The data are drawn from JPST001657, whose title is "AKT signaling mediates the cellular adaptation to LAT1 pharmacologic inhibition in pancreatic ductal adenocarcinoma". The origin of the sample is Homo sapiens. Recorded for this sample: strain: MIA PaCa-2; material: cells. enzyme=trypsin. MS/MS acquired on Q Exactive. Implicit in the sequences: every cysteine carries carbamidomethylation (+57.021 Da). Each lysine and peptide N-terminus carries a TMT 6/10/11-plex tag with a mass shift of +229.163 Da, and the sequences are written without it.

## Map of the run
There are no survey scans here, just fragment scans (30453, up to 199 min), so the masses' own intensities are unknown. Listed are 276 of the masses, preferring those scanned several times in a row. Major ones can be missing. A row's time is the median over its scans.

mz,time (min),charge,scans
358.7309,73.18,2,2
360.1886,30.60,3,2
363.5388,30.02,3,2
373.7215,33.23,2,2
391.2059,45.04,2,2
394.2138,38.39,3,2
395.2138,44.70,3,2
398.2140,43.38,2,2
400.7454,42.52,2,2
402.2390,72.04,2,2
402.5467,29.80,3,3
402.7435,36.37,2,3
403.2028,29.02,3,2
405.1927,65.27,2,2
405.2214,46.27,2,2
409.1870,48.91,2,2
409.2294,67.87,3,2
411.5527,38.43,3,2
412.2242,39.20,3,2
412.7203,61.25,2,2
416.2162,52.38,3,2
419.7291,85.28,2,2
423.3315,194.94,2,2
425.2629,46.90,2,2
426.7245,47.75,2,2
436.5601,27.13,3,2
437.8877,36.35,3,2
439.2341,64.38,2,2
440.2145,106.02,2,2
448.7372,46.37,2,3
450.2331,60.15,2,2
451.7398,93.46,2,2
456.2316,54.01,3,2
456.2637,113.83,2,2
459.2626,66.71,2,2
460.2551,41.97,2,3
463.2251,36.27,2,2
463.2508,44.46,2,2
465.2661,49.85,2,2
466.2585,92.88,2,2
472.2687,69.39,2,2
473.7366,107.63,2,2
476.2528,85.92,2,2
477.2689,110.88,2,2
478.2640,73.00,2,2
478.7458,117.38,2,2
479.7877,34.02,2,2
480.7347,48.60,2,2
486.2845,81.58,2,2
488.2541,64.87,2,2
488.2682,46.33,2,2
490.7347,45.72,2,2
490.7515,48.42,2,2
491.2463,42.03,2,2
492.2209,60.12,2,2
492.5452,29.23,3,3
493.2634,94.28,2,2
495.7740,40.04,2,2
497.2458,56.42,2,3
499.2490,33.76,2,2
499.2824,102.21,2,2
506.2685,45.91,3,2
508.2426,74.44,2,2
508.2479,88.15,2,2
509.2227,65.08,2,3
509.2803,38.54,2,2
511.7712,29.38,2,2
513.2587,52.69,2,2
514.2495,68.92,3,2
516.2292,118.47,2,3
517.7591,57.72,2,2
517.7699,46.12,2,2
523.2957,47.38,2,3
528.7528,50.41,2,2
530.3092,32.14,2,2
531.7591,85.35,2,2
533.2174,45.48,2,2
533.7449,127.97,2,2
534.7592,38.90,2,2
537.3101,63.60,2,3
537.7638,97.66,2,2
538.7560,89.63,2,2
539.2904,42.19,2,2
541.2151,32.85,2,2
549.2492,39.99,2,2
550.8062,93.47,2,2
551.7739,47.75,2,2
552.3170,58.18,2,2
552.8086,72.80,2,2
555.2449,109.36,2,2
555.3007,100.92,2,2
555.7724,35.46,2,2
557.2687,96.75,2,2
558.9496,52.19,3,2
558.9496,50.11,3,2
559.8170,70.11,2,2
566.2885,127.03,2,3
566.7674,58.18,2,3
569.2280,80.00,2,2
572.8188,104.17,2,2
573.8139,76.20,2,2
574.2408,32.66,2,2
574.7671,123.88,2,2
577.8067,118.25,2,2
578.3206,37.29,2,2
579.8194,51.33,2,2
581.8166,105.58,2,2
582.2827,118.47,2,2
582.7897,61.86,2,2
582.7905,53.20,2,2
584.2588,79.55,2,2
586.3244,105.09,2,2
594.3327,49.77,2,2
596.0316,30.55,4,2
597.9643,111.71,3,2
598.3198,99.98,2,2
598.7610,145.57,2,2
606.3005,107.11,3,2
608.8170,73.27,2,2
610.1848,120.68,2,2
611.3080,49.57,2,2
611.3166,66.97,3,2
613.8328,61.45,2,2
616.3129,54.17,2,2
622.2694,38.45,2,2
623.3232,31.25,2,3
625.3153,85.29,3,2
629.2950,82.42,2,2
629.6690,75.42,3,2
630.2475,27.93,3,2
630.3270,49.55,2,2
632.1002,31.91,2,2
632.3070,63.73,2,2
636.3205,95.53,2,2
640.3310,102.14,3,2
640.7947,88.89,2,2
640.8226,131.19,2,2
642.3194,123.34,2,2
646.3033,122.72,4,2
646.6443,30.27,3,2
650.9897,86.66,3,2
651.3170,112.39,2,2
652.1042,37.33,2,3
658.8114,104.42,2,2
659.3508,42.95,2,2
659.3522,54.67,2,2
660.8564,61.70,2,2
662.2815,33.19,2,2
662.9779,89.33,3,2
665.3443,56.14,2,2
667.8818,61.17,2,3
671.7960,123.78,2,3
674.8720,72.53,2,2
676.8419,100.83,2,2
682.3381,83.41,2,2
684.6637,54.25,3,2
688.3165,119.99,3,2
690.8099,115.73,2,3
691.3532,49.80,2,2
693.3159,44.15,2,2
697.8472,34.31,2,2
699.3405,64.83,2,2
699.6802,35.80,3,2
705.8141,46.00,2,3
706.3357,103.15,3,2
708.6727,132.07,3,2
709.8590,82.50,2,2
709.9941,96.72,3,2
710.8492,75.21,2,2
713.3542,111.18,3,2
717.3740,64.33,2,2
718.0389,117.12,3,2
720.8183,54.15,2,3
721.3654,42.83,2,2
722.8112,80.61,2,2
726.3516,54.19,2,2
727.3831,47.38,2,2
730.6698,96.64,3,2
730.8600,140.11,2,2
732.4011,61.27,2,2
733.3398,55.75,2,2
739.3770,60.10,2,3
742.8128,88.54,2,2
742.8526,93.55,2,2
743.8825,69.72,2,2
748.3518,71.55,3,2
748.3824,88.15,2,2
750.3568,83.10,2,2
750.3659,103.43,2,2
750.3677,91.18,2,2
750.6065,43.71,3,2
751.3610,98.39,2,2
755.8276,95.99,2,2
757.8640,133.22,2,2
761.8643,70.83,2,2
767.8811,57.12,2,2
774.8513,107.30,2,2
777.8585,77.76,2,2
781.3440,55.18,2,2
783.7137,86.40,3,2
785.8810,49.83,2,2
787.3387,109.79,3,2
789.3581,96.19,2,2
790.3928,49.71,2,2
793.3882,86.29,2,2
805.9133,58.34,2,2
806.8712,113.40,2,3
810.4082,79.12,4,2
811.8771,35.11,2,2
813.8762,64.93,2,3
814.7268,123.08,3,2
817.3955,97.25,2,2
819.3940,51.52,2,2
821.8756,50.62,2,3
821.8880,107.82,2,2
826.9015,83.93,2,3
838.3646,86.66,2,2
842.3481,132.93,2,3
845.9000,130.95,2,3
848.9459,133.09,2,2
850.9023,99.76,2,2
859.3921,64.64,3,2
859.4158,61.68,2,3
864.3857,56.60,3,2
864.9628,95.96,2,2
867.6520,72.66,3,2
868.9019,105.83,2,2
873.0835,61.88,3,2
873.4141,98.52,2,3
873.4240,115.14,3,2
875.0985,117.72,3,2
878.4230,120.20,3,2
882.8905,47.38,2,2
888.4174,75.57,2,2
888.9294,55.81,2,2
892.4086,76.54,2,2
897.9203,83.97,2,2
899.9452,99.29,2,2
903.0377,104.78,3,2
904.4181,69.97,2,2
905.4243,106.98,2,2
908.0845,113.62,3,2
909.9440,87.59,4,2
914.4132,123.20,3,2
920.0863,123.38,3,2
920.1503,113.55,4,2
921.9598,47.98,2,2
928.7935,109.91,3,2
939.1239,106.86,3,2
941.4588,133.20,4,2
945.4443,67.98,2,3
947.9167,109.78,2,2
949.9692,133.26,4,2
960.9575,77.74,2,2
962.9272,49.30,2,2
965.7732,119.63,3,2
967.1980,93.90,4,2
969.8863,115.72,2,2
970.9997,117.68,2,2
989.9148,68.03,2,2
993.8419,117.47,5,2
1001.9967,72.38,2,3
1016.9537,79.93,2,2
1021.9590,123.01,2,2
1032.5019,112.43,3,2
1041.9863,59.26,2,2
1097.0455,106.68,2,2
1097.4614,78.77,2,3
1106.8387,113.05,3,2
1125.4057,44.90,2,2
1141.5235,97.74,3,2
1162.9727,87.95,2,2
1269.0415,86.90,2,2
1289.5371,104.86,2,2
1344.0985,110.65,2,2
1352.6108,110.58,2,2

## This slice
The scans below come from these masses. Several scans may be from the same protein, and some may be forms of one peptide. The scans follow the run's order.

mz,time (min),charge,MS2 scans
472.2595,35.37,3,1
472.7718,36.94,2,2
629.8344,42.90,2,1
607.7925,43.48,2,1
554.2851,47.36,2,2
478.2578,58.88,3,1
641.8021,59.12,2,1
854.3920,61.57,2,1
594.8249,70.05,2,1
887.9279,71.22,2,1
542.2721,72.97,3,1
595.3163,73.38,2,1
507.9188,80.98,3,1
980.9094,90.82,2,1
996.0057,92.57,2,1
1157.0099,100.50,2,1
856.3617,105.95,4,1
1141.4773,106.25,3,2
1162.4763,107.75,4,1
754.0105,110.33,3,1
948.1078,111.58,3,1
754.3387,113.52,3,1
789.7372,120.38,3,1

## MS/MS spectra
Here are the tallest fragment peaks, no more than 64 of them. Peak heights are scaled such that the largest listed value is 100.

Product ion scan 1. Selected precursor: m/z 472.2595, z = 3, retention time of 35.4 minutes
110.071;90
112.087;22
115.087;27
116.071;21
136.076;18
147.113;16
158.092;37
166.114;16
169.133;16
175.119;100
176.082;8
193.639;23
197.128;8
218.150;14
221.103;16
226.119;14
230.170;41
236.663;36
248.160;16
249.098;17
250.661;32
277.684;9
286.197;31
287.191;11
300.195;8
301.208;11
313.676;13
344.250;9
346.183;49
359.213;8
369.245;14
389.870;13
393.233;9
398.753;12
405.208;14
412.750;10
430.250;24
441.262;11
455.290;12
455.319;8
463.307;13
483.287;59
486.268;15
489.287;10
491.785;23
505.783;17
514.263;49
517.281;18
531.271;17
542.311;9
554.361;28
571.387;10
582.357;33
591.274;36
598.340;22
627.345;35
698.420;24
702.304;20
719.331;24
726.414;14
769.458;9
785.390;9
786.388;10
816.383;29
Peptide: RNVPQGETER [firm]
Protein: E3 ubiquitin-protein ligase RBBP6 (RBBP6, Q7Z6E9)
Ions assigned: immonium R-NH3 at 112.09; y1-NH3 at 158.09; y1 at 175.12; b1 2+ at 193.64; whole tag at 230.17; b2 2+ at 250.66; b3 2+ at 300.20; y3 at 405.21; b5 2+ at 412.75; b6 2+ at 441.26; b2-NH3 at 483.29; b7 2+ at 505.78; a3 at 571.39; b3-NH3 at 582.36; y5 at 591.27; y6-NH3 at 702.30; y6 at 719.33; y7 at 816.38

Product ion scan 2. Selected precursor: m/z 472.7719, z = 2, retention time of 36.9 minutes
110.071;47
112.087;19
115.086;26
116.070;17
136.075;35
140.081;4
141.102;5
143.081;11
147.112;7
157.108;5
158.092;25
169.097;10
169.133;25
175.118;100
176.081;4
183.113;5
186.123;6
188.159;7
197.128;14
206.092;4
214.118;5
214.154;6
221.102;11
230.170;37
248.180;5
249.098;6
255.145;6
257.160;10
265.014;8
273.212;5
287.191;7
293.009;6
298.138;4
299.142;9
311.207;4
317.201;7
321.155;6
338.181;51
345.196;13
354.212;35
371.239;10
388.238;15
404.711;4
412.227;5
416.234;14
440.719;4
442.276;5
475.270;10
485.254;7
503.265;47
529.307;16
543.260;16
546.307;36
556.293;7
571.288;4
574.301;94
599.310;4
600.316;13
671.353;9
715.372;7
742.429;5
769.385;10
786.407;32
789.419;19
Peptide: GESAPVR [firm]
Protein: Histone-lysine N-methyltransferase SETDB1 (SETDB1, Q15047)
Ions assigned: immonium R-NH3 at 112.09; internal AP-CO at 141.10; y1-H2O at 157.11; y1-NH3 at 158.09; internal AP at 169.10; internal PV-CO at 169.13; y1 at 175.12; internal PV at 197.13; whole tag at 230.17; y2-NH3 at 257.16; b1 at 287.19; y3-NH3 at 354.21; y3 at 371.24; a2 at 388.24; b2 at 416.23; y4 at 442.28; a3 at 475.27; b3-H2O at 485.25; b3 at 503.27; y5 at 529.31; a4 at 546.31; b4-H2O at 556.29; b4 at 574.30; b5 at 671.35

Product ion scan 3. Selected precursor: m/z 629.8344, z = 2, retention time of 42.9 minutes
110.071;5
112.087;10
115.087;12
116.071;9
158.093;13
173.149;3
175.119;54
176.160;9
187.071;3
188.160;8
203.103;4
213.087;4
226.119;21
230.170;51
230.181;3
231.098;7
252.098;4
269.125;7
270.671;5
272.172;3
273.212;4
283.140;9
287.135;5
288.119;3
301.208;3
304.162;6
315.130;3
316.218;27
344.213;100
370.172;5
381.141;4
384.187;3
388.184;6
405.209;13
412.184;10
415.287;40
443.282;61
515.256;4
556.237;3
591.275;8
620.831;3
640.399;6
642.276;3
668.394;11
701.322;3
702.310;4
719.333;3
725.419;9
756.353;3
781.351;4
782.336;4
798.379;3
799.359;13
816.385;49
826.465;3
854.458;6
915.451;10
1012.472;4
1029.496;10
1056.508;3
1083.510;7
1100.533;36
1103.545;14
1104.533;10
Relative to scan 1, this peptide measures about 156.10 Da lighter. The peaks in common include that scan's y1, y3, y5, y6 and y7.
Peptide: NVPQGETER [firm]
Protein: E3 ubiquitin-protein ligase RBBP6 (RBBP6, Q7Z6E9)
Ions assigned: immonium R-NH3 at 112.09; y1-NH3 at 158.09; y1 at 175.12; internal GE at 187.07; internal ET-CO at 203.10; internal ET-H2O at 213.09; internal PQ at 226.12; whole tag at 230.17; internal ET at 231.10; internal PQG at 283.14; y2-NH3 at 287.14; internal GET at 288.12; y2 at 304.16; internal QGE at 315.13; a1 at 316.22; b1 at 344.21; y3-NH3 at 388.18; y3 at 405.21; internal PQGE at 412.18; a2 at 415.29; b2 at 443.28; y5 at 591.28; precursor-H2O 2+ at 620.83; a4 at 640.40; internal PQGETE at 642.28; b4 at 668.39; y6-H2O at 701.32; y6-NH3 at 702.31; y6 at 719.33; b5 at 725.42; y7-H2O at 798.38; y7-NH3 at 799.36; y7 at 816.39; a6 at 826.47; b6 at 854.46; y8 at 915.45

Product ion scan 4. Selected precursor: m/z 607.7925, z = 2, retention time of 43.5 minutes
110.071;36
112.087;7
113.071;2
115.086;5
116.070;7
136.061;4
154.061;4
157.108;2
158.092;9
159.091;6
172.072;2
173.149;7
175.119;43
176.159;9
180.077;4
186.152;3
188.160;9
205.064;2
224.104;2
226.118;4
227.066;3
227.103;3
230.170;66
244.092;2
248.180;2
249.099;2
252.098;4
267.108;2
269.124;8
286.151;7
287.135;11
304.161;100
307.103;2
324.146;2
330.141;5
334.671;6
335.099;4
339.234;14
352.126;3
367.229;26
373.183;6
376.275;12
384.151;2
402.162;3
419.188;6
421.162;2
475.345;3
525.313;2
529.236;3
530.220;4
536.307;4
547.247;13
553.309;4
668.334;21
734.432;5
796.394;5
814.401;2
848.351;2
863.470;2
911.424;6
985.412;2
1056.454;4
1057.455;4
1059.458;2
Peptide: HWDQN[Deamidated]ER [firm]
Protein: Amino acid transporter heavy chain SLC3A2 (SLC3A2, P08195)
Ions assigned: immonium H at 110.07; immonium R-NH3 at 112.09; y1-H2O at 157.11; y1-NH3 at 158.09; immonium W at 159.09; y1 at 175.12; whole tag at 230.17; internal DQ at 244.09; y2-H2O at 286.15; y2-NH3 at 287.14; y2 at 304.16; a1 at 339.23; b1 at 367.23; y3-NH3 at 402.16; y3 at 419.19; a2 at 525.31; y4-H2O at 529.24; y4-NH3 at 530.22; y4 at 547.25; b2 at 553.31; b3 at 668.33; b4 at 796.39; y6 at 848.35; b5 at 911.42

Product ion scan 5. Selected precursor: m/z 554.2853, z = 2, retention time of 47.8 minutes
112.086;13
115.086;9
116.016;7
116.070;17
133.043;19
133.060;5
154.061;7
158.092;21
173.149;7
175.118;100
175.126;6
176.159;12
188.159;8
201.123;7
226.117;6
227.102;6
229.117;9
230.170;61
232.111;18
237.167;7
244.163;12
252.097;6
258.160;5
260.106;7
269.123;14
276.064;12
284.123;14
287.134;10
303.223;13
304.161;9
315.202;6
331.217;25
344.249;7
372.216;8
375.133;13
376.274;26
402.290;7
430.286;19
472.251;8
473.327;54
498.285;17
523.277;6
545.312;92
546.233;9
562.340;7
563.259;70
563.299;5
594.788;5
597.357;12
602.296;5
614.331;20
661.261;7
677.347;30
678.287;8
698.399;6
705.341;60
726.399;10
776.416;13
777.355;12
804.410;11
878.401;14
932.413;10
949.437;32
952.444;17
Peptide: TVDCVER [firm]
Protein: Pleckstrin homology-like domain family A member 1 (PHLDA1, Q8WV24)
Ions assigned: immonium R-NH3 at 112.09; immonium C(cam) at 133.04; y1-NH3 at 158.09; y1 at 175.12; internal VE-CO at 201.12; internal VE at 229.12; whole tag at 230.17; internal CV-CO at 232.11; internal CV at 260.11; internal DC at 276.06; y2-NH3 at 287.13; a1 at 303.22; y2 at 304.16; b1 at 331.22; internal VDC at 375.13; a2 at 402.29; b2 at 430.29; b3 at 545.31; y4-NH3 at 546.23; y4 at 563.26; y5-NH3 at 661.26; a4 at 677.35; y5 at 678.29; b4 at 705.34; a5 at 776.42; y6 at 777.36; b5 at 804.41

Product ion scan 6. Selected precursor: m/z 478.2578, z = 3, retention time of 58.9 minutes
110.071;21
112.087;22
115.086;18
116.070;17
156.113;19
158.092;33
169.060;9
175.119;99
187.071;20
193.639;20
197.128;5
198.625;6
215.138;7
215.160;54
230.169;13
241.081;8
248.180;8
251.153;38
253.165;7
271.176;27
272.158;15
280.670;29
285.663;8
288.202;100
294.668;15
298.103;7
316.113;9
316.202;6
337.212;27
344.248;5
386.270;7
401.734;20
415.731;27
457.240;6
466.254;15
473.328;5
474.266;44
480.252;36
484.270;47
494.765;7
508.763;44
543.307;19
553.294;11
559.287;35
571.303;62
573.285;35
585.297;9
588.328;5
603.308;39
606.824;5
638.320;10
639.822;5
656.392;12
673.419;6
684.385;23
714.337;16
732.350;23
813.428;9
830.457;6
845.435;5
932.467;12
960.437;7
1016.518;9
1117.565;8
Peptide: RDSLEEGELR [firm]
Protein: Cyclin-dependent kinase 11B (CDK11B, P21127) (or a close relative)
Ions assigned: immonium R-NH3 at 112.09; y1-NH3 at 158.09; internal EG-H2O at 169.06; y1 at 175.12; internal EG at 187.07; b1 2+ at 193.64; whole tag at 230.17; b2 2+ at 251.15; y2-NH3 at 271.18; b3-H2O 2+ at 285.66; y2 at 288.20; b3 2+ at 294.67; internal EEG-H2O at 298.10; internal EEG at 316.11; b1 at 386.27; b5 2+ at 415.73; y4-NH3 at 457.24; y4 at 474.27; b6 2+ at 480.25; b2-NH3 at 484.27; b7 2+ at 508.76; b3-NH3 at 571.30; b8 2+ at 573.29; y5-H2O at 585.30; b3 at 588.33; y5 at 603.31; b4-NH3 at 684.39; y6-H2O at 714.34; y6 at 732.35; b5-NH3 at 813.43; b5 at 830.46; y7 at 845.44; y8 at 932.47; b7 at 1016.52

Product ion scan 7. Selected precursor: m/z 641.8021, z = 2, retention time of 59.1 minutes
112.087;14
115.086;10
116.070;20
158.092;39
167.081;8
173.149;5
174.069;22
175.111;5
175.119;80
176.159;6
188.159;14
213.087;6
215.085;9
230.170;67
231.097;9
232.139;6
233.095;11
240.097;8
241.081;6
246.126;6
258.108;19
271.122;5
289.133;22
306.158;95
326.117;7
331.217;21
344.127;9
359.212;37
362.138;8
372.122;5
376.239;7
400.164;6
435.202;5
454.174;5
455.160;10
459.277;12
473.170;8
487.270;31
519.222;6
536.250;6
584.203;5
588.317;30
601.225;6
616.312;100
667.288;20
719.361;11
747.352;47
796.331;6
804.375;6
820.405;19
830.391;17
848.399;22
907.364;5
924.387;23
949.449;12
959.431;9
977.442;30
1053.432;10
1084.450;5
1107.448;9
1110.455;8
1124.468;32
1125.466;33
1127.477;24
Peptide: EQEMTEMR [firm]
Protein: Lamin-B2 (LMNB2, Q03252)
Ions assigned: immonium R-NH3 at 112.09; y1-NH3 at 158.09; y1 at 175.12; internal TE-H2O at 213.09; internal MT-H2O at 215.09; whole tag at 230.17; internal TE at 231.10; internal MT at 233.10; internal QE-H2O at 240.10; internal QE at 258.11; y2-NH3 at 289.13; y2 at 306.16; a1 at 331.22; internal EMT-H2O at 344.13; b1 at 359.21; internal EMT at 362.14; y3 at 435.20; a2 at 459.28; b2 at 487.27; y4-NH3 at 519.22; y4 at 536.25; a3 at 588.32; b3 at 616.31; y5 at 667.29; a4 at 719.36; b4 at 747.35; y6 at 796.33; a5 at 820.41; b5-H2O at 830.39; b5 at 848.40; y7-NH3 at 907.36; y7 at 924.39; a6 at 949.45; b6-H2O at 959.43; b6 at 977.44

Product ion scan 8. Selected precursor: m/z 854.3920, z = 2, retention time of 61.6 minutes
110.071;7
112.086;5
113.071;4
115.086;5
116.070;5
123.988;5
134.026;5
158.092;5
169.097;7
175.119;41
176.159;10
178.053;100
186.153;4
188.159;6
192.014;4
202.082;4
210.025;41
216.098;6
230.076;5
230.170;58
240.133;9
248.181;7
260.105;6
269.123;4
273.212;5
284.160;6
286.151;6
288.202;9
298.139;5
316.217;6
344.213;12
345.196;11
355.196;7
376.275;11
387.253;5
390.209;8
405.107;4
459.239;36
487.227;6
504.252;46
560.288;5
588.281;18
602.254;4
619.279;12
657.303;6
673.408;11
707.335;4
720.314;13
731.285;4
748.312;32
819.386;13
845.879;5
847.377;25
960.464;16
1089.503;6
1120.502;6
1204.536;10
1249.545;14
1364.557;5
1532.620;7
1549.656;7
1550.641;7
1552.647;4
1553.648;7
Peptide: NDECVLEDNSQR [firm]
Protein: Microtubule-actin cross-linking factor 1, isoforms 1/2/3/4/5 (MACF1, Q9UPN3)
Ions assigned: immonium R-NH3 at 112.09; y1-NH3 at 158.09; y1 at 175.12; internal NS at 202.08; internal SQ at 216.10; internal DN at 230.08; whole tag at 230.17; internal CV at 260.11; y2-NH3 at 286.15; a1 at 316.22; b1 at 344.21; y3 at 390.21; internal DEC at 405.11; b2 at 459.24; y4-NH3 at 487.23; y4 at 504.25; a3 at 560.29; b3 at 588.28; y5-NH3 at 602.25; y5 at 619.28; a4 at 720.31; b4-NH3 at 731.29; b4 at 748.31; a5 at 819.39; precursor-NH3 2+ at 845.88; b5 at 847.38; b6 at 960.46; b7 at 1089.50; y9 at 1120.50; b8 at 1204.54; y10 at 1249.55

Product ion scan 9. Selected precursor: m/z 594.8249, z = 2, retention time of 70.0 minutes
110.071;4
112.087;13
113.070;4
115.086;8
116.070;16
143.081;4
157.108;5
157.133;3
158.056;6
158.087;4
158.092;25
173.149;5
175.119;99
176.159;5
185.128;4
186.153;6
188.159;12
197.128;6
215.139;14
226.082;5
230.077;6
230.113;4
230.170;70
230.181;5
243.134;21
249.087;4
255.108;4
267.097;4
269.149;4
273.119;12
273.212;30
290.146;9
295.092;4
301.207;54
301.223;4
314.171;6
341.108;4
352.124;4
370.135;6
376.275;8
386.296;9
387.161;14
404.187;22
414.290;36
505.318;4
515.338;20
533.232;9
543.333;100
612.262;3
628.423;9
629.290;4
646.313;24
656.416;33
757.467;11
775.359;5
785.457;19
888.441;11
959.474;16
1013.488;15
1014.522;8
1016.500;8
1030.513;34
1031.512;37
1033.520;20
Peptide: ALELENDR [firm]
Protein: Lamin-B2 (LMNB2, Q03252)
Ions assigned: immonium R-NH3 at 112.09; y1-H2O at 157.11; y1-NH3 at 158.09; y1 at 175.12; internal LE-CO at 215.14; internal ND at 230.08; whole tag at 230.17; internal LE at 243.13; y2-NH3 at 273.12; a1 at 273.21; y2 at 290.15; b1 at 301.21; a2 at 386.30; y3-NH3 at 387.16; y3 at 404.19; b2 at 414.29; a3 at 515.34; y4 at 533.23; b3 at 543.33; a4 at 628.42; y5-NH3 at 629.29; y5 at 646.31; b4 at 656.42; a5 at 757.47; y6 at 775.36; b5 at 785.46; y7 at 888.44; b7 at 1014.52

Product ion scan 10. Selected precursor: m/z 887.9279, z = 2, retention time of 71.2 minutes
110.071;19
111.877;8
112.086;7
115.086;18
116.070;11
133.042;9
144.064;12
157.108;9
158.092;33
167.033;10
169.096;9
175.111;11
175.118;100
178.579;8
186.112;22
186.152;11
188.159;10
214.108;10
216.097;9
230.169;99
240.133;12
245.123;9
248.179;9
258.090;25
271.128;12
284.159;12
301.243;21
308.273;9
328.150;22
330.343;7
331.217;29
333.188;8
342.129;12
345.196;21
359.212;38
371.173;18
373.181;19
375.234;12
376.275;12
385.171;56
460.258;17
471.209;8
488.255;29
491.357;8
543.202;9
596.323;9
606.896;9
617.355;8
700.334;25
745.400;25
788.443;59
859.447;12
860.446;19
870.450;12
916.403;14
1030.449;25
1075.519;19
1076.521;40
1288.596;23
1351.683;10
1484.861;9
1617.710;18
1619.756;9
Peptide: EEPDSENPCLISR [firm]
Protein: E3 ubiquitin-protein ligase UBR1 (UBR1, Q8IWV7)
Ions assigned: immonium R-NH3 at 112.09; immonium C(cam) at 133.04; y1-H2O at 157.11; y1-NH3 at 158.09; y1 at 175.12; whole tag at 230.17; y2-NH3 at 245.12; a1 at 331.22; internal EPD at 342.13; b1 at 359.21; internal PCL at 371.17; y3 at 375.23; a2 at 460.26; b2 at 488.26; internal PDSEN at 543.20; b4 at 700.33; y6 at 745.40; y7 at 859.45; b6 at 916.40; b7 at 1030.45; y9 at 1075.52

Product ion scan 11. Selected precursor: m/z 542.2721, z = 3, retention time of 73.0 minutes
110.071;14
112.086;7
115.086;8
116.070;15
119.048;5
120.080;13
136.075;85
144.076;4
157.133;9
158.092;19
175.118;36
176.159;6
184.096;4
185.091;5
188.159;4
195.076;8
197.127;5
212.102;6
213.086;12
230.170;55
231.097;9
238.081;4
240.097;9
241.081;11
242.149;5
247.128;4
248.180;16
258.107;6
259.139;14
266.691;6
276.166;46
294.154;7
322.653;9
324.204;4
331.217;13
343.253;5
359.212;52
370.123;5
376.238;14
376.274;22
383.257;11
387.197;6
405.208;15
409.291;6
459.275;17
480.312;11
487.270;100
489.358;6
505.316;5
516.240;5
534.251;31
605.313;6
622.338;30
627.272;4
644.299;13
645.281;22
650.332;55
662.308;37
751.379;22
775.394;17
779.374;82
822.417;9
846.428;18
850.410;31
Peptide: EQYEALQEETR [firm]
Protein: Microtubule-actin cross-linking factor 1, isoforms 1/2/3/4/5 (MACF1, Q9UPN3)
Ions assigned: immonium R-NH3 at 112.09; immonium Y at 136.08; y1-NH3 at 158.09; y1 at 175.12; internal ET-H2O at 213.09; whole tag at 230.17; internal ET at 231.10; internal QE-H2O at 240.10; internal LQ at 242.15; internal QE at 258.11; y2-NH3 at 259.14; y2 at 276.17; y5-H2O 2+ at 322.65; a1 at 331.22; b1 at 359.21; y3-H2O at 387.20; y3 at 405.21; a2 at 459.28; b2 at 487.27; y4-H2O at 516.24; y4 at 534.25; a3 at 622.34; y5-H2O at 644.30; y5-NH3 at 645.28; b3 at 650.33; y5 at 662.31; a4 at 751.38; y6 at 775.39; b4 at 779.37; a5 at 822.42; y7 at 846.43; b5 at 850.41

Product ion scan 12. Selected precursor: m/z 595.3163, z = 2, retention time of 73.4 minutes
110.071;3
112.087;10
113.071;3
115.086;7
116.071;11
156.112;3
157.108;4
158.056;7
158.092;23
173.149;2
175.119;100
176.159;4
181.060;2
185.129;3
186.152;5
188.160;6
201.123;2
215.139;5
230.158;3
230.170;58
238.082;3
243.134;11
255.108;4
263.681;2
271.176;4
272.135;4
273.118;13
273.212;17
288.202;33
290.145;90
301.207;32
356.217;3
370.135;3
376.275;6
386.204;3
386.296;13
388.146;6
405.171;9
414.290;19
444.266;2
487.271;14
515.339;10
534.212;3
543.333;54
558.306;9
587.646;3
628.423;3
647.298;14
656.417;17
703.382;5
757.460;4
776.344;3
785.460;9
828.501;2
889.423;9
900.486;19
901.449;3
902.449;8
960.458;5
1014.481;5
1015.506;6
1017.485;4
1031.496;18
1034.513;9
Compared with scan 9, the neutral mass is about 0.98 Da heavier. Recurring here: scan 9's b1, b2, b3, b4, b5, y1 and y2. Moved by the same mass: that scan's b7 to 1015.51, y3 to 405.17, y4 to 534.21, y5 to 647.30, y6 to 776.34.
Peptide: ALELEN[Deamidated]DR [firm]
Protein: Lamin-B2 (LMNB2, Q03252)
Ions assigned: immonium R-NH3 at 112.09; y1-H2O at 157.11; y1-NH3 at 158.09; y1 at 175.12; internal LE-CO at 215.14; whole tag at 230.17; internal LE at 243.13; y2-H2O at 272.14; y2-NH3 at 273.12; a1 at 273.21; y2 at 290.15; b1 at 301.21; internal LEL at 356.22; a2 at 386.30; y3-NH3 at 388.15; y3 at 405.17; b2 at 414.29; a3 at 515.34; y4 at 534.21; b3 at 543.33; a4 at 628.42; y5 at 647.30; b4 at 656.42; a5 at 757.46; y6 at 776.34; b5 at 785.46; y7 at 889.42; b6 at 900.49; b7 at 1015.51

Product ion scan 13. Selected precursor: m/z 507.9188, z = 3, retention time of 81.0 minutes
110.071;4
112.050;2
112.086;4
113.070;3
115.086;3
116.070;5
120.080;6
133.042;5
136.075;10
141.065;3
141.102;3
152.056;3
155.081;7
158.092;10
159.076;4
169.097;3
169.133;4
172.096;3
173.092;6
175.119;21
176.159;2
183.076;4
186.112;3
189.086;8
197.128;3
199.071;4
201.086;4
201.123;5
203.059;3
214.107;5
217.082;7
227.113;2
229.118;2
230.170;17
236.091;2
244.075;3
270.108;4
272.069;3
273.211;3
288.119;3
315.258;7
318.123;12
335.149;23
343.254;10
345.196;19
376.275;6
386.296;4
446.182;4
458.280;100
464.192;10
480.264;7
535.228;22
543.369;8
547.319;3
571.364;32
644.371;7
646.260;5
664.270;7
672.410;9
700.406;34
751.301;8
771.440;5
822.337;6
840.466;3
Peptide: LDIEASEAECR [firm]
Protein: Microtubule-actin cross-linking factor 1, isoforms 1/2/3/4/5 (MACF1, Q9UPN3)
Ions assigned: immonium R-NH3 at 112.09; immonium C(cam) at 133.04; internal AS-H2O at 141.07; y1-NH3 at 158.09; internal AS at 159.08; internal EA-CO at 173.09; y1 at 175.12; internal EA-H2O at 183.08; internal SE-CO at 189.09; internal SE-H2O at 199.07; internal EA at 201.09; internal DI-CO at 201.12; internal SE at 217.08; internal DI at 229.12; whole tag at 230.17; internal EAS-H2O at 270.11; internal EAS at 288.12; a1 at 315.26; y2-NH3 at 318.12; y2 at 335.15; b1 at 343.25; y3-H2O at 446.18; b2 at 458.28; y3 at 464.19; y4 at 535.23; a3 at 543.37; b3 at 571.36; y5-H2O at 646.26; y5 at 664.27; a4 at 672.41; b4 at 700.41; y6 at 751.30; b5 at 771.44; y7 at 822.34; b6-H2O at 840.47

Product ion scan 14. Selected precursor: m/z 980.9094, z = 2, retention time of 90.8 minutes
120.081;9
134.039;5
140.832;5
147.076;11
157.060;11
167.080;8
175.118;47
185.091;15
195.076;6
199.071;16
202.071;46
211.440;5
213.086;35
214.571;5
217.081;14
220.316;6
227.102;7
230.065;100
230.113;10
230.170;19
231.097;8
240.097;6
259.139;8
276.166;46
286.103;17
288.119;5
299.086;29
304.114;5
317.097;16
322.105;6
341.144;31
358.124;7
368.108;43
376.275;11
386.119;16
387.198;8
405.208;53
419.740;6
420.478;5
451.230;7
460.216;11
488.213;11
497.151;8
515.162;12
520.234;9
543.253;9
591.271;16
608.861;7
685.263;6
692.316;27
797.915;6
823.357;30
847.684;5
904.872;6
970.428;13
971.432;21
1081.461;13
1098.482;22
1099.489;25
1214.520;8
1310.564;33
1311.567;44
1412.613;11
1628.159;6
Peptide: unidentified

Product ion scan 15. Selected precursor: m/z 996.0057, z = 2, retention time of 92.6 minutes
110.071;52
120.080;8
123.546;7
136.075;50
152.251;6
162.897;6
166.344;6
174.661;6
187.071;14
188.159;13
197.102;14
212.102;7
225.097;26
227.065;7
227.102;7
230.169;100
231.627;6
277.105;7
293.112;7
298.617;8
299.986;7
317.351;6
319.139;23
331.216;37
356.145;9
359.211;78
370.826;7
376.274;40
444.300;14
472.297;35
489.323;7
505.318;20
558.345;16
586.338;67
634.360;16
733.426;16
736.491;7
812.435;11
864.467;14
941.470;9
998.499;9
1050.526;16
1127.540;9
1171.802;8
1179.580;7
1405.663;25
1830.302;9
Peptide: ELNPEEGEMVEEK [firm]
Protein: Microtubule-actin cross-linking factor 1, isoforms 1/2/3/4/5 (MACF1, Q9UPN3)
Ions assigned: internal EG at 187.07; internal NP at 212.10; internal PE at 227.10; whole tag at 230.17; a1 at 331.22; internal PEE at 356.15; b1 at 359.21; y1 at 376.27; a2 at 444.30; b2 at 472.30; y2 at 505.32; a3 at 558.35; b3 at 586.34; y3 at 634.36; y4 at 733.43; b5 at 812.44; y5 at 864.47; b6 at 941.47; b7 at 998.50; y7 at 1050.53; b8 at 1127.54; y8 at 1179.58; y10 at 1405.66

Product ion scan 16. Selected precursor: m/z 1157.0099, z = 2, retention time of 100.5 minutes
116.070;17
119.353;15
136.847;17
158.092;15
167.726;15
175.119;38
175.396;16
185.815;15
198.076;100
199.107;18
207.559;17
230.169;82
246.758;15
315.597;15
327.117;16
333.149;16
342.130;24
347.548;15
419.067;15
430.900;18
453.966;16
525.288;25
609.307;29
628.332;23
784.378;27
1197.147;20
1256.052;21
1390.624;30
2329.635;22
Peptide: unassigned

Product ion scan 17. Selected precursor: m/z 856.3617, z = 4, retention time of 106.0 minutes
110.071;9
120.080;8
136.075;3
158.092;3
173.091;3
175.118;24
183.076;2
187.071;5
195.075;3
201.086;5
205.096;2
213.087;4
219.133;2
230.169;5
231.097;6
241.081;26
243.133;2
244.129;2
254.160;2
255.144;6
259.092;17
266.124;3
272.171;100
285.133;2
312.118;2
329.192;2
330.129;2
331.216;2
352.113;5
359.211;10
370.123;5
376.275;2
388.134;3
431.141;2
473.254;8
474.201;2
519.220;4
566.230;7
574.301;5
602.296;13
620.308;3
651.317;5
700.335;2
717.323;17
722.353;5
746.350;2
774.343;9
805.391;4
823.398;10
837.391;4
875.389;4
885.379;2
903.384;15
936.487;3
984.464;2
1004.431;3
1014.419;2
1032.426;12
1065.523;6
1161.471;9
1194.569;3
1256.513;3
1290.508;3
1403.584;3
Peptide: ENEN[Deamidated]GEEEEEEAEFGEEDLFHQQGDPR [firm]
Protein: Lamin-B2 (LMNB2, Q03252)
Ions assigned: immonium H at 110.07; immonium F at 120.08; y1-NH3 at 158.09; internal EA-CO at 173.09; y1 at 175.12; internal EA-H2O at 183.08; internal GE at 187.07; internal EA at 201.09; internal FG at 205.10; internal DP at 213.09; whole tag at 230.17; internal EE-CO at 231.10; internal EE-H2O at 241.08; y2-H2O at 254.16; y2-NH3 at 255.14; internal EE at 259.09; internal HQ at 266.12; y2 at 272.17; internal FH at 285.13; internal EEA-H2O at 312.12; internal EEA at 330.13; a1 at 331.22; b1 at 359.21; internal EEE-H2O at 370.12; internal EEE at 388.13; internal EN[Deamidated]GE at 431.14; b2 at 473.25; a3 at 574.30; b3 at 602.30; y6 at 700.34; b4 at 717.32; a5 at 746.35; b5 at 774.34; y7 at 837.39; a6 at 875.39; b6-H2O at 885.38; b6 at 903.38; y8 at 984.46; a7 at 1004.43; b7-H2O at 1014.42; b7 at 1032.43; b8 at 1161.47; y10-H2O at 1194.57; b9 at 1290.51

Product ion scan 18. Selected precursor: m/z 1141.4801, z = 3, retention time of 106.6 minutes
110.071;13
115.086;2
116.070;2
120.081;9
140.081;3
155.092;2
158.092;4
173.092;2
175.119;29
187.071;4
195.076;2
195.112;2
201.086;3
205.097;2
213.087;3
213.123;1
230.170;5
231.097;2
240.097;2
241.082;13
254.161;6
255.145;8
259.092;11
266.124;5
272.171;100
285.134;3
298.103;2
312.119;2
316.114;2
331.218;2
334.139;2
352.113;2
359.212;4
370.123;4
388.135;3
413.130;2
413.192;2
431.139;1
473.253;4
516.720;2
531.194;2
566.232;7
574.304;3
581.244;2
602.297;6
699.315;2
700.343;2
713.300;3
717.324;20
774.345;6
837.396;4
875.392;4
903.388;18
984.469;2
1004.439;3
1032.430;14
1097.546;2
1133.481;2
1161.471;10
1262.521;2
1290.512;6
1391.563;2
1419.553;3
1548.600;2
The same neutral mass as scan 17, in a different charge state. Shared peaks include that scan's b6, b7, b8, b9, y1, y2, y7 and y8.
Peptide: ENEN[Deamidated]GEEEEEEAEFGEEDLFHQQGDPR [firm]
Protein: Lamin-B2 (LMNB2, Q03252)
Ions assigned: immonium H at 110.07; immonium F at 120.08; y1-NH3 at 158.09; internal EA-CO at 173.09; y1 at 175.12; internal GE at 187.07; internal EA at 201.09; internal FG at 205.10; internal DP at 213.09; whole tag at 230.17; internal EE-CO at 231.10; internal EE-H2O at 241.08; y2-H2O at 254.16; y2-NH3 at 255.15; internal EE at 259.09; internal HQ at 266.12; y2 at 272.17; internal FH at 285.13; internal GEE-H2O at 298.10; internal GEE at 316.11; a1 at 331.22; internal EFG at 334.14; b1 at 359.21; internal EEE-H2O at 370.12; internal EEE at 388.14; internal FHQ at 413.19; internal EN[Deamidated]GE at 431.14; b2 at 473.25; a3 at 574.30; b3 at 602.30; b4-H2O at 699.32; b4 at 717.32; b5 at 774.35; y7 at 837.40; a6 at 875.39; b6 at 903.39; y8 at 984.47; a7 at 1004.44; b7 at 1032.43; y9 at 1097.55; a8 at 1133.48; b8 at 1161.47; a9 at 1262.52; b9 at 1290.51; a10 at 1391.56; b10 at 1419.55; b11 at 1548.60

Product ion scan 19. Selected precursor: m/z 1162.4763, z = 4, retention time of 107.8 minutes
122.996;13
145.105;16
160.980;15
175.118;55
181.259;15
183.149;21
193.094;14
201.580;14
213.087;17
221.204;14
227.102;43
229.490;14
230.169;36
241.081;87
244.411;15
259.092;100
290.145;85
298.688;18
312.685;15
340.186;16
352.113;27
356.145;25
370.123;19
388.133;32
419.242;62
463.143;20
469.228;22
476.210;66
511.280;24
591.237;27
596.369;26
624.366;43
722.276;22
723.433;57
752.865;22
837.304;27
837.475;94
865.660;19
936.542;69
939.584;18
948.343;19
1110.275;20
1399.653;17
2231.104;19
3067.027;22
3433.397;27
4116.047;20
Peptide: HSGLVNVPEEPIEEEEEEEEEEEEEEEEDQDMDADDR picked at isotope +1 [good]
Protein: Nuclear cap-binding protein subunit 3 (NCBP3, Q53F19)
Ions assigned: y1 at 175.12; internal PE at 227.10; whole tag at 230.17; internal EE-H2O at 241.08; internal EE at 259.09; y2 at 290.15; b4 2+ at 312.69; internal EPI at 340.19; internal PEE at 356.15; internal EEE-H2O at 370.12; internal EEE at 388.13; b6 2+ at 419.24; internal EEPI at 469.23; y4 at 476.21; b3 at 511.28; y5 at 591.24; a4 at 596.37; b4 at 624.37; y6 at 722.28; b5 at 723.43; y7 at 837.30; b6 at 837.48; b7 at 936.54; y8-NH3 at 948.34

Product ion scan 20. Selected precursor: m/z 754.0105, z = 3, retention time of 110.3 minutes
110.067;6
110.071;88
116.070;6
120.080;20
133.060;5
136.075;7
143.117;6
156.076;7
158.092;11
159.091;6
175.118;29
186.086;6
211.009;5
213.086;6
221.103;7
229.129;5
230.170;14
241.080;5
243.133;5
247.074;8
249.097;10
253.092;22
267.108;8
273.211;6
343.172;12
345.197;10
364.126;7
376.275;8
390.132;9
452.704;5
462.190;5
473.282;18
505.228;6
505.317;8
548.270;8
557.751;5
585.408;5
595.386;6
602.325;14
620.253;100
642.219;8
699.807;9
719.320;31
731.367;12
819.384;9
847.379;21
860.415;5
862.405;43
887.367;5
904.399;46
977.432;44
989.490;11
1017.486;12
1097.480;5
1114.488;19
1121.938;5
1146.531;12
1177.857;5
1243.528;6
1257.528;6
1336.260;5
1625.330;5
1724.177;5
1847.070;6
Peptide: DCDVQGLEHDMEEINAR [firm]
Protein: Microtubule-actin cross-linking factor 1, isoforms 1/2/3/4/5 (MACF1, Q9UPN3)
Ions assigned: immonium H at 110.07; y1-NH3 at 158.09; y1 at 175.12; internal QG at 186.09; y2-NH3 at 229.13; whole tag at 230.17; internal LE at 243.13; internal DM at 247.07; internal EH-H2O at 249.10; internal HD at 253.09; internal EH at 267.11; y3-NH3 at 343.17; b1 at 345.20; internal MEE at 390.13; y4 at 473.28; b2 at 505.23; y9 2+ at 557.75; y5 at 602.33; b3 at 620.25; b10 2+ at 699.81; b4 at 719.32; y6 at 731.37; a5 at 819.38; b5 at 847.38; y7 at 862.41; b6-NH3 at 887.37; b6 at 904.40; y8 at 977.43; a7 at 989.49; b7 at 1017.49; y9 at 1114.49; b8 at 1146.53; y10 at 1243.53

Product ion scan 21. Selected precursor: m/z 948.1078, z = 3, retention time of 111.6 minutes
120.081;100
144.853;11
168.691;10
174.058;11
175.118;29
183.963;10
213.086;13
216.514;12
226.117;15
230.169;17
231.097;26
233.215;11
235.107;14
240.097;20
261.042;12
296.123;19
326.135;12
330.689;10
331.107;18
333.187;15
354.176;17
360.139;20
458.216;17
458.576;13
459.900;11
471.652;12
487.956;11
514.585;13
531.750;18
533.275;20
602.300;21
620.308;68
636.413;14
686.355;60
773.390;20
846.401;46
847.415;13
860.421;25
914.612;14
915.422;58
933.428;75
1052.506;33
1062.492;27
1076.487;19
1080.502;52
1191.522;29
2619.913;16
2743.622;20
Peptide: ESSSPESFITEEVDESSSPQQGTR [firm]
Protein: E3 ubiquitin-protein ligase MGRN1 (MGRN1, O60291)
Ions assigned: immonium F at 120.08; y1 at 175.12; internal TE-H2O at 213.09; internal PQ at 226.12; whole tag at 230.17; internal TE at 231.10; internal SF at 235.11; y3 at 333.19; internal PQQ at 354.18; internal TEE at 360.14; b3 at 533.28; b4-H2O at 602.30; b4 at 620.31; y6 at 686.36; y7 at 773.39; b6 at 846.40; y8 at 860.42; b7-H2O at 915.42; b7 at 933.43; a8 at 1052.51; b8-H2O at 1062.49; y10 at 1076.49; b8 at 1080.50; y11 at 1191.52

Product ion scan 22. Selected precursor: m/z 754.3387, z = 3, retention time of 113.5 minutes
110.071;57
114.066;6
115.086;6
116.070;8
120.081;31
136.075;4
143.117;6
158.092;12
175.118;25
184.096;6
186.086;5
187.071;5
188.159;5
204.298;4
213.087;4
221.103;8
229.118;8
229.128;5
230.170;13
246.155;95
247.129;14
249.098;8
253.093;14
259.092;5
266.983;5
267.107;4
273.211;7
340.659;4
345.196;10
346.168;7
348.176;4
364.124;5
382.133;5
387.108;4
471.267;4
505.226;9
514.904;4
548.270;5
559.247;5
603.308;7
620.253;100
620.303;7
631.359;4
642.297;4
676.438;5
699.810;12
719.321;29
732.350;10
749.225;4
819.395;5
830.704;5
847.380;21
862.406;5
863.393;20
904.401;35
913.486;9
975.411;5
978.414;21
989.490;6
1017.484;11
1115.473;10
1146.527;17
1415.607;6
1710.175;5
Compared with scan 20, the neutral mass is about 0.98 Da heavier. Recurring here: that scan's b3, b4, b5, b6, b7, b8, b10 2+ and y1. Shifted by that mass: scan 20's y5 to 603.31, y6 to 732.35, y7 to 863.39, y8 to 978.41, y9 to 1115.47.
Peptide: DCDVQGLEHDMEEIN[Deamidated]AR [firm]
Protein: Microtubule-actin cross-linking factor 1, isoforms 1/2/3/4/5 (MACF1, Q9UPN3)
Ions assigned: immonium H at 110.07; y1-NH3 at 158.09; y1 at 175.12; internal QG at 186.09; internal N[Deamidated]A at 187.07; internal IN[Deamidated] at 229.12; y2-NH3 at 229.13; whole tag at 230.17; y2 at 246.16; internal EH-H2O at 249.10; internal HD at 253.09; internal EE at 259.09; internal EH at 267.11; b1 at 345.20; internal EHD-H2O at 364.12; internal EHD at 382.13; b2 at 505.23; y5 at 603.31; b3 at 620.25; b9 2+ at 642.30; b10 2+ at 699.81; b4 at 719.32; y6 at 732.35; b5 at 847.38; y7 at 863.39; b6 at 904.40; y8 at 978.41; a7 at 989.49; b7 at 1017.48; y9 at 1115.47; b8 at 1146.53

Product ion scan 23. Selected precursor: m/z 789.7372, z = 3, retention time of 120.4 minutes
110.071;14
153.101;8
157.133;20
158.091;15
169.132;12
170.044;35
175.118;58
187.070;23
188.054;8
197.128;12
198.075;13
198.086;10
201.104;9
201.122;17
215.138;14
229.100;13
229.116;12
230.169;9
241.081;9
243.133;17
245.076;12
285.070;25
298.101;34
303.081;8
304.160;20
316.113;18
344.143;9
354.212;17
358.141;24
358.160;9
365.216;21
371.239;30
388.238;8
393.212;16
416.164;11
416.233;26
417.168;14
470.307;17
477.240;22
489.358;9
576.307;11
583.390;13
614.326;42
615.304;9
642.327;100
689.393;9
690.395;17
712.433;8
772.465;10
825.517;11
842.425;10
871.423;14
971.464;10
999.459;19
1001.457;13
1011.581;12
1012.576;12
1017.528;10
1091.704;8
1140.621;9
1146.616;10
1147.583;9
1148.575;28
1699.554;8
Peptide: GEPEPMEVEEGELEIVPVR [firm]
Protein: Nuclear cap-binding protein subunit 3 (NCBP3, Q53F19)
Ions assigned: y1-NH3 at 158.09; y1 at 175.12; whole tag at 230.17; internal EEG-H2O at 298.10; internal EEG at 316.11; y3-NH3 at 354.21; internal EPM at 358.14; internal EVE at 358.16; y3 at 371.24; a2 at 388.24; b2 at 416.23; y4 at 470.31; y5 at 583.39; b4 at 642.33; y6 at 712.43; y7 at 825.52; a7 at 971.46; b7 at 999.46; y9 at 1011.58; y9 iso1 at 1012.58; y10 at 1140.62

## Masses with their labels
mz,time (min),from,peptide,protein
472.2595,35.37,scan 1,RNVPQGETER,RBBP6
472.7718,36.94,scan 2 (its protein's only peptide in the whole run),GESAPVR,SETDB1 (rests on one peptide)
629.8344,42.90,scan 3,NVPQGETER,RBBP6
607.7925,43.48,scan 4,HWDQN[Deamidated]ER,SLC3A2
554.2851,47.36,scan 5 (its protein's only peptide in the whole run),TVDCVER,PHLDA1 (rests on one peptide)
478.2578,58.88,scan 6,RDSLEEGELR,CDK11B (or a close relative)
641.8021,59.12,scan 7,EQEMTEMR,LMNB2
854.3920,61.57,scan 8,NDECVLEDNSQR,MACF1
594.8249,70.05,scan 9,ALELENDR,LMNB2
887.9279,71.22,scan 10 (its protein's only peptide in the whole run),EEPDSENPCLISR,UBR1 (rests on one peptide)
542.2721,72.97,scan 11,EQYEALQEETR,MACF1
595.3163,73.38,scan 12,ALELEN[Deamidated]DR,LMNB2
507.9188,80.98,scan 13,LDIEASEAECR,MACF1
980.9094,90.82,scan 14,unassigned,-
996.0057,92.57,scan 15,ELNPEEGEMVEEK,MACF1
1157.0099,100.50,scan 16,unassigned,-
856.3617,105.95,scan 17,ENEN[Deamidated]GEEEEEEAEFGEEDLFHQQGDPR,LMNB2
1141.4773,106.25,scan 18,ENEN[Deamidated]GEEEEEEAEFGEEDLFHQQGDPR,LMNB2
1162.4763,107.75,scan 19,HSGLVNVPEEPIEEEEEEEEEEEEEEEEDQDMDADDR picked at isotope +1,NCBP3
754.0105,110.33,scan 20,DCDVQGLEHDMEEINAR,MACF1
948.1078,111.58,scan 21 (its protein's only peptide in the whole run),ESSSPESFITEEVDESSSPQQGTR,MGRN1 (rests on one peptide)
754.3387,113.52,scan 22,DCDVQGLEHDMEEIN[Deamidated]AR,MACF1
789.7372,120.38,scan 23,GEPEPMEVEEGELEIVPVR,NCBP3

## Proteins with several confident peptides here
- Scans 1 and 3: 2 peptides of E3 ubiquitin-protein ligase RBBP6 (RBBP6, Q7Z6E9). These scans cover residues 784-793 of its 1792 residues.
- Scans 7, 9, 12, 17 and 18: 3 peptides of Lamin-B2 (LMNB2, Q03252). These scans cover residues 66-73, 357-364 and 585-611 of its 620 residues.
- Scans 8, 11, 13, 15, 20 and 22: 5 peptides of Microtubule-actin cross-linking factor 1, isoforms 1/2/3/4/5 (MACF1, Q9UPN3). These scans cover residues 889-900, 3708-3718, 5179-5189, 5308-5324 and 5849-5861 of its 7388 residues.
- Scans 19 and 23: 2 peptides of Nuclear cap-binding protein subunit 3 (NCBP3, Q53F19). These scans cover residues 35-53 and 332-368 of its 620 residues.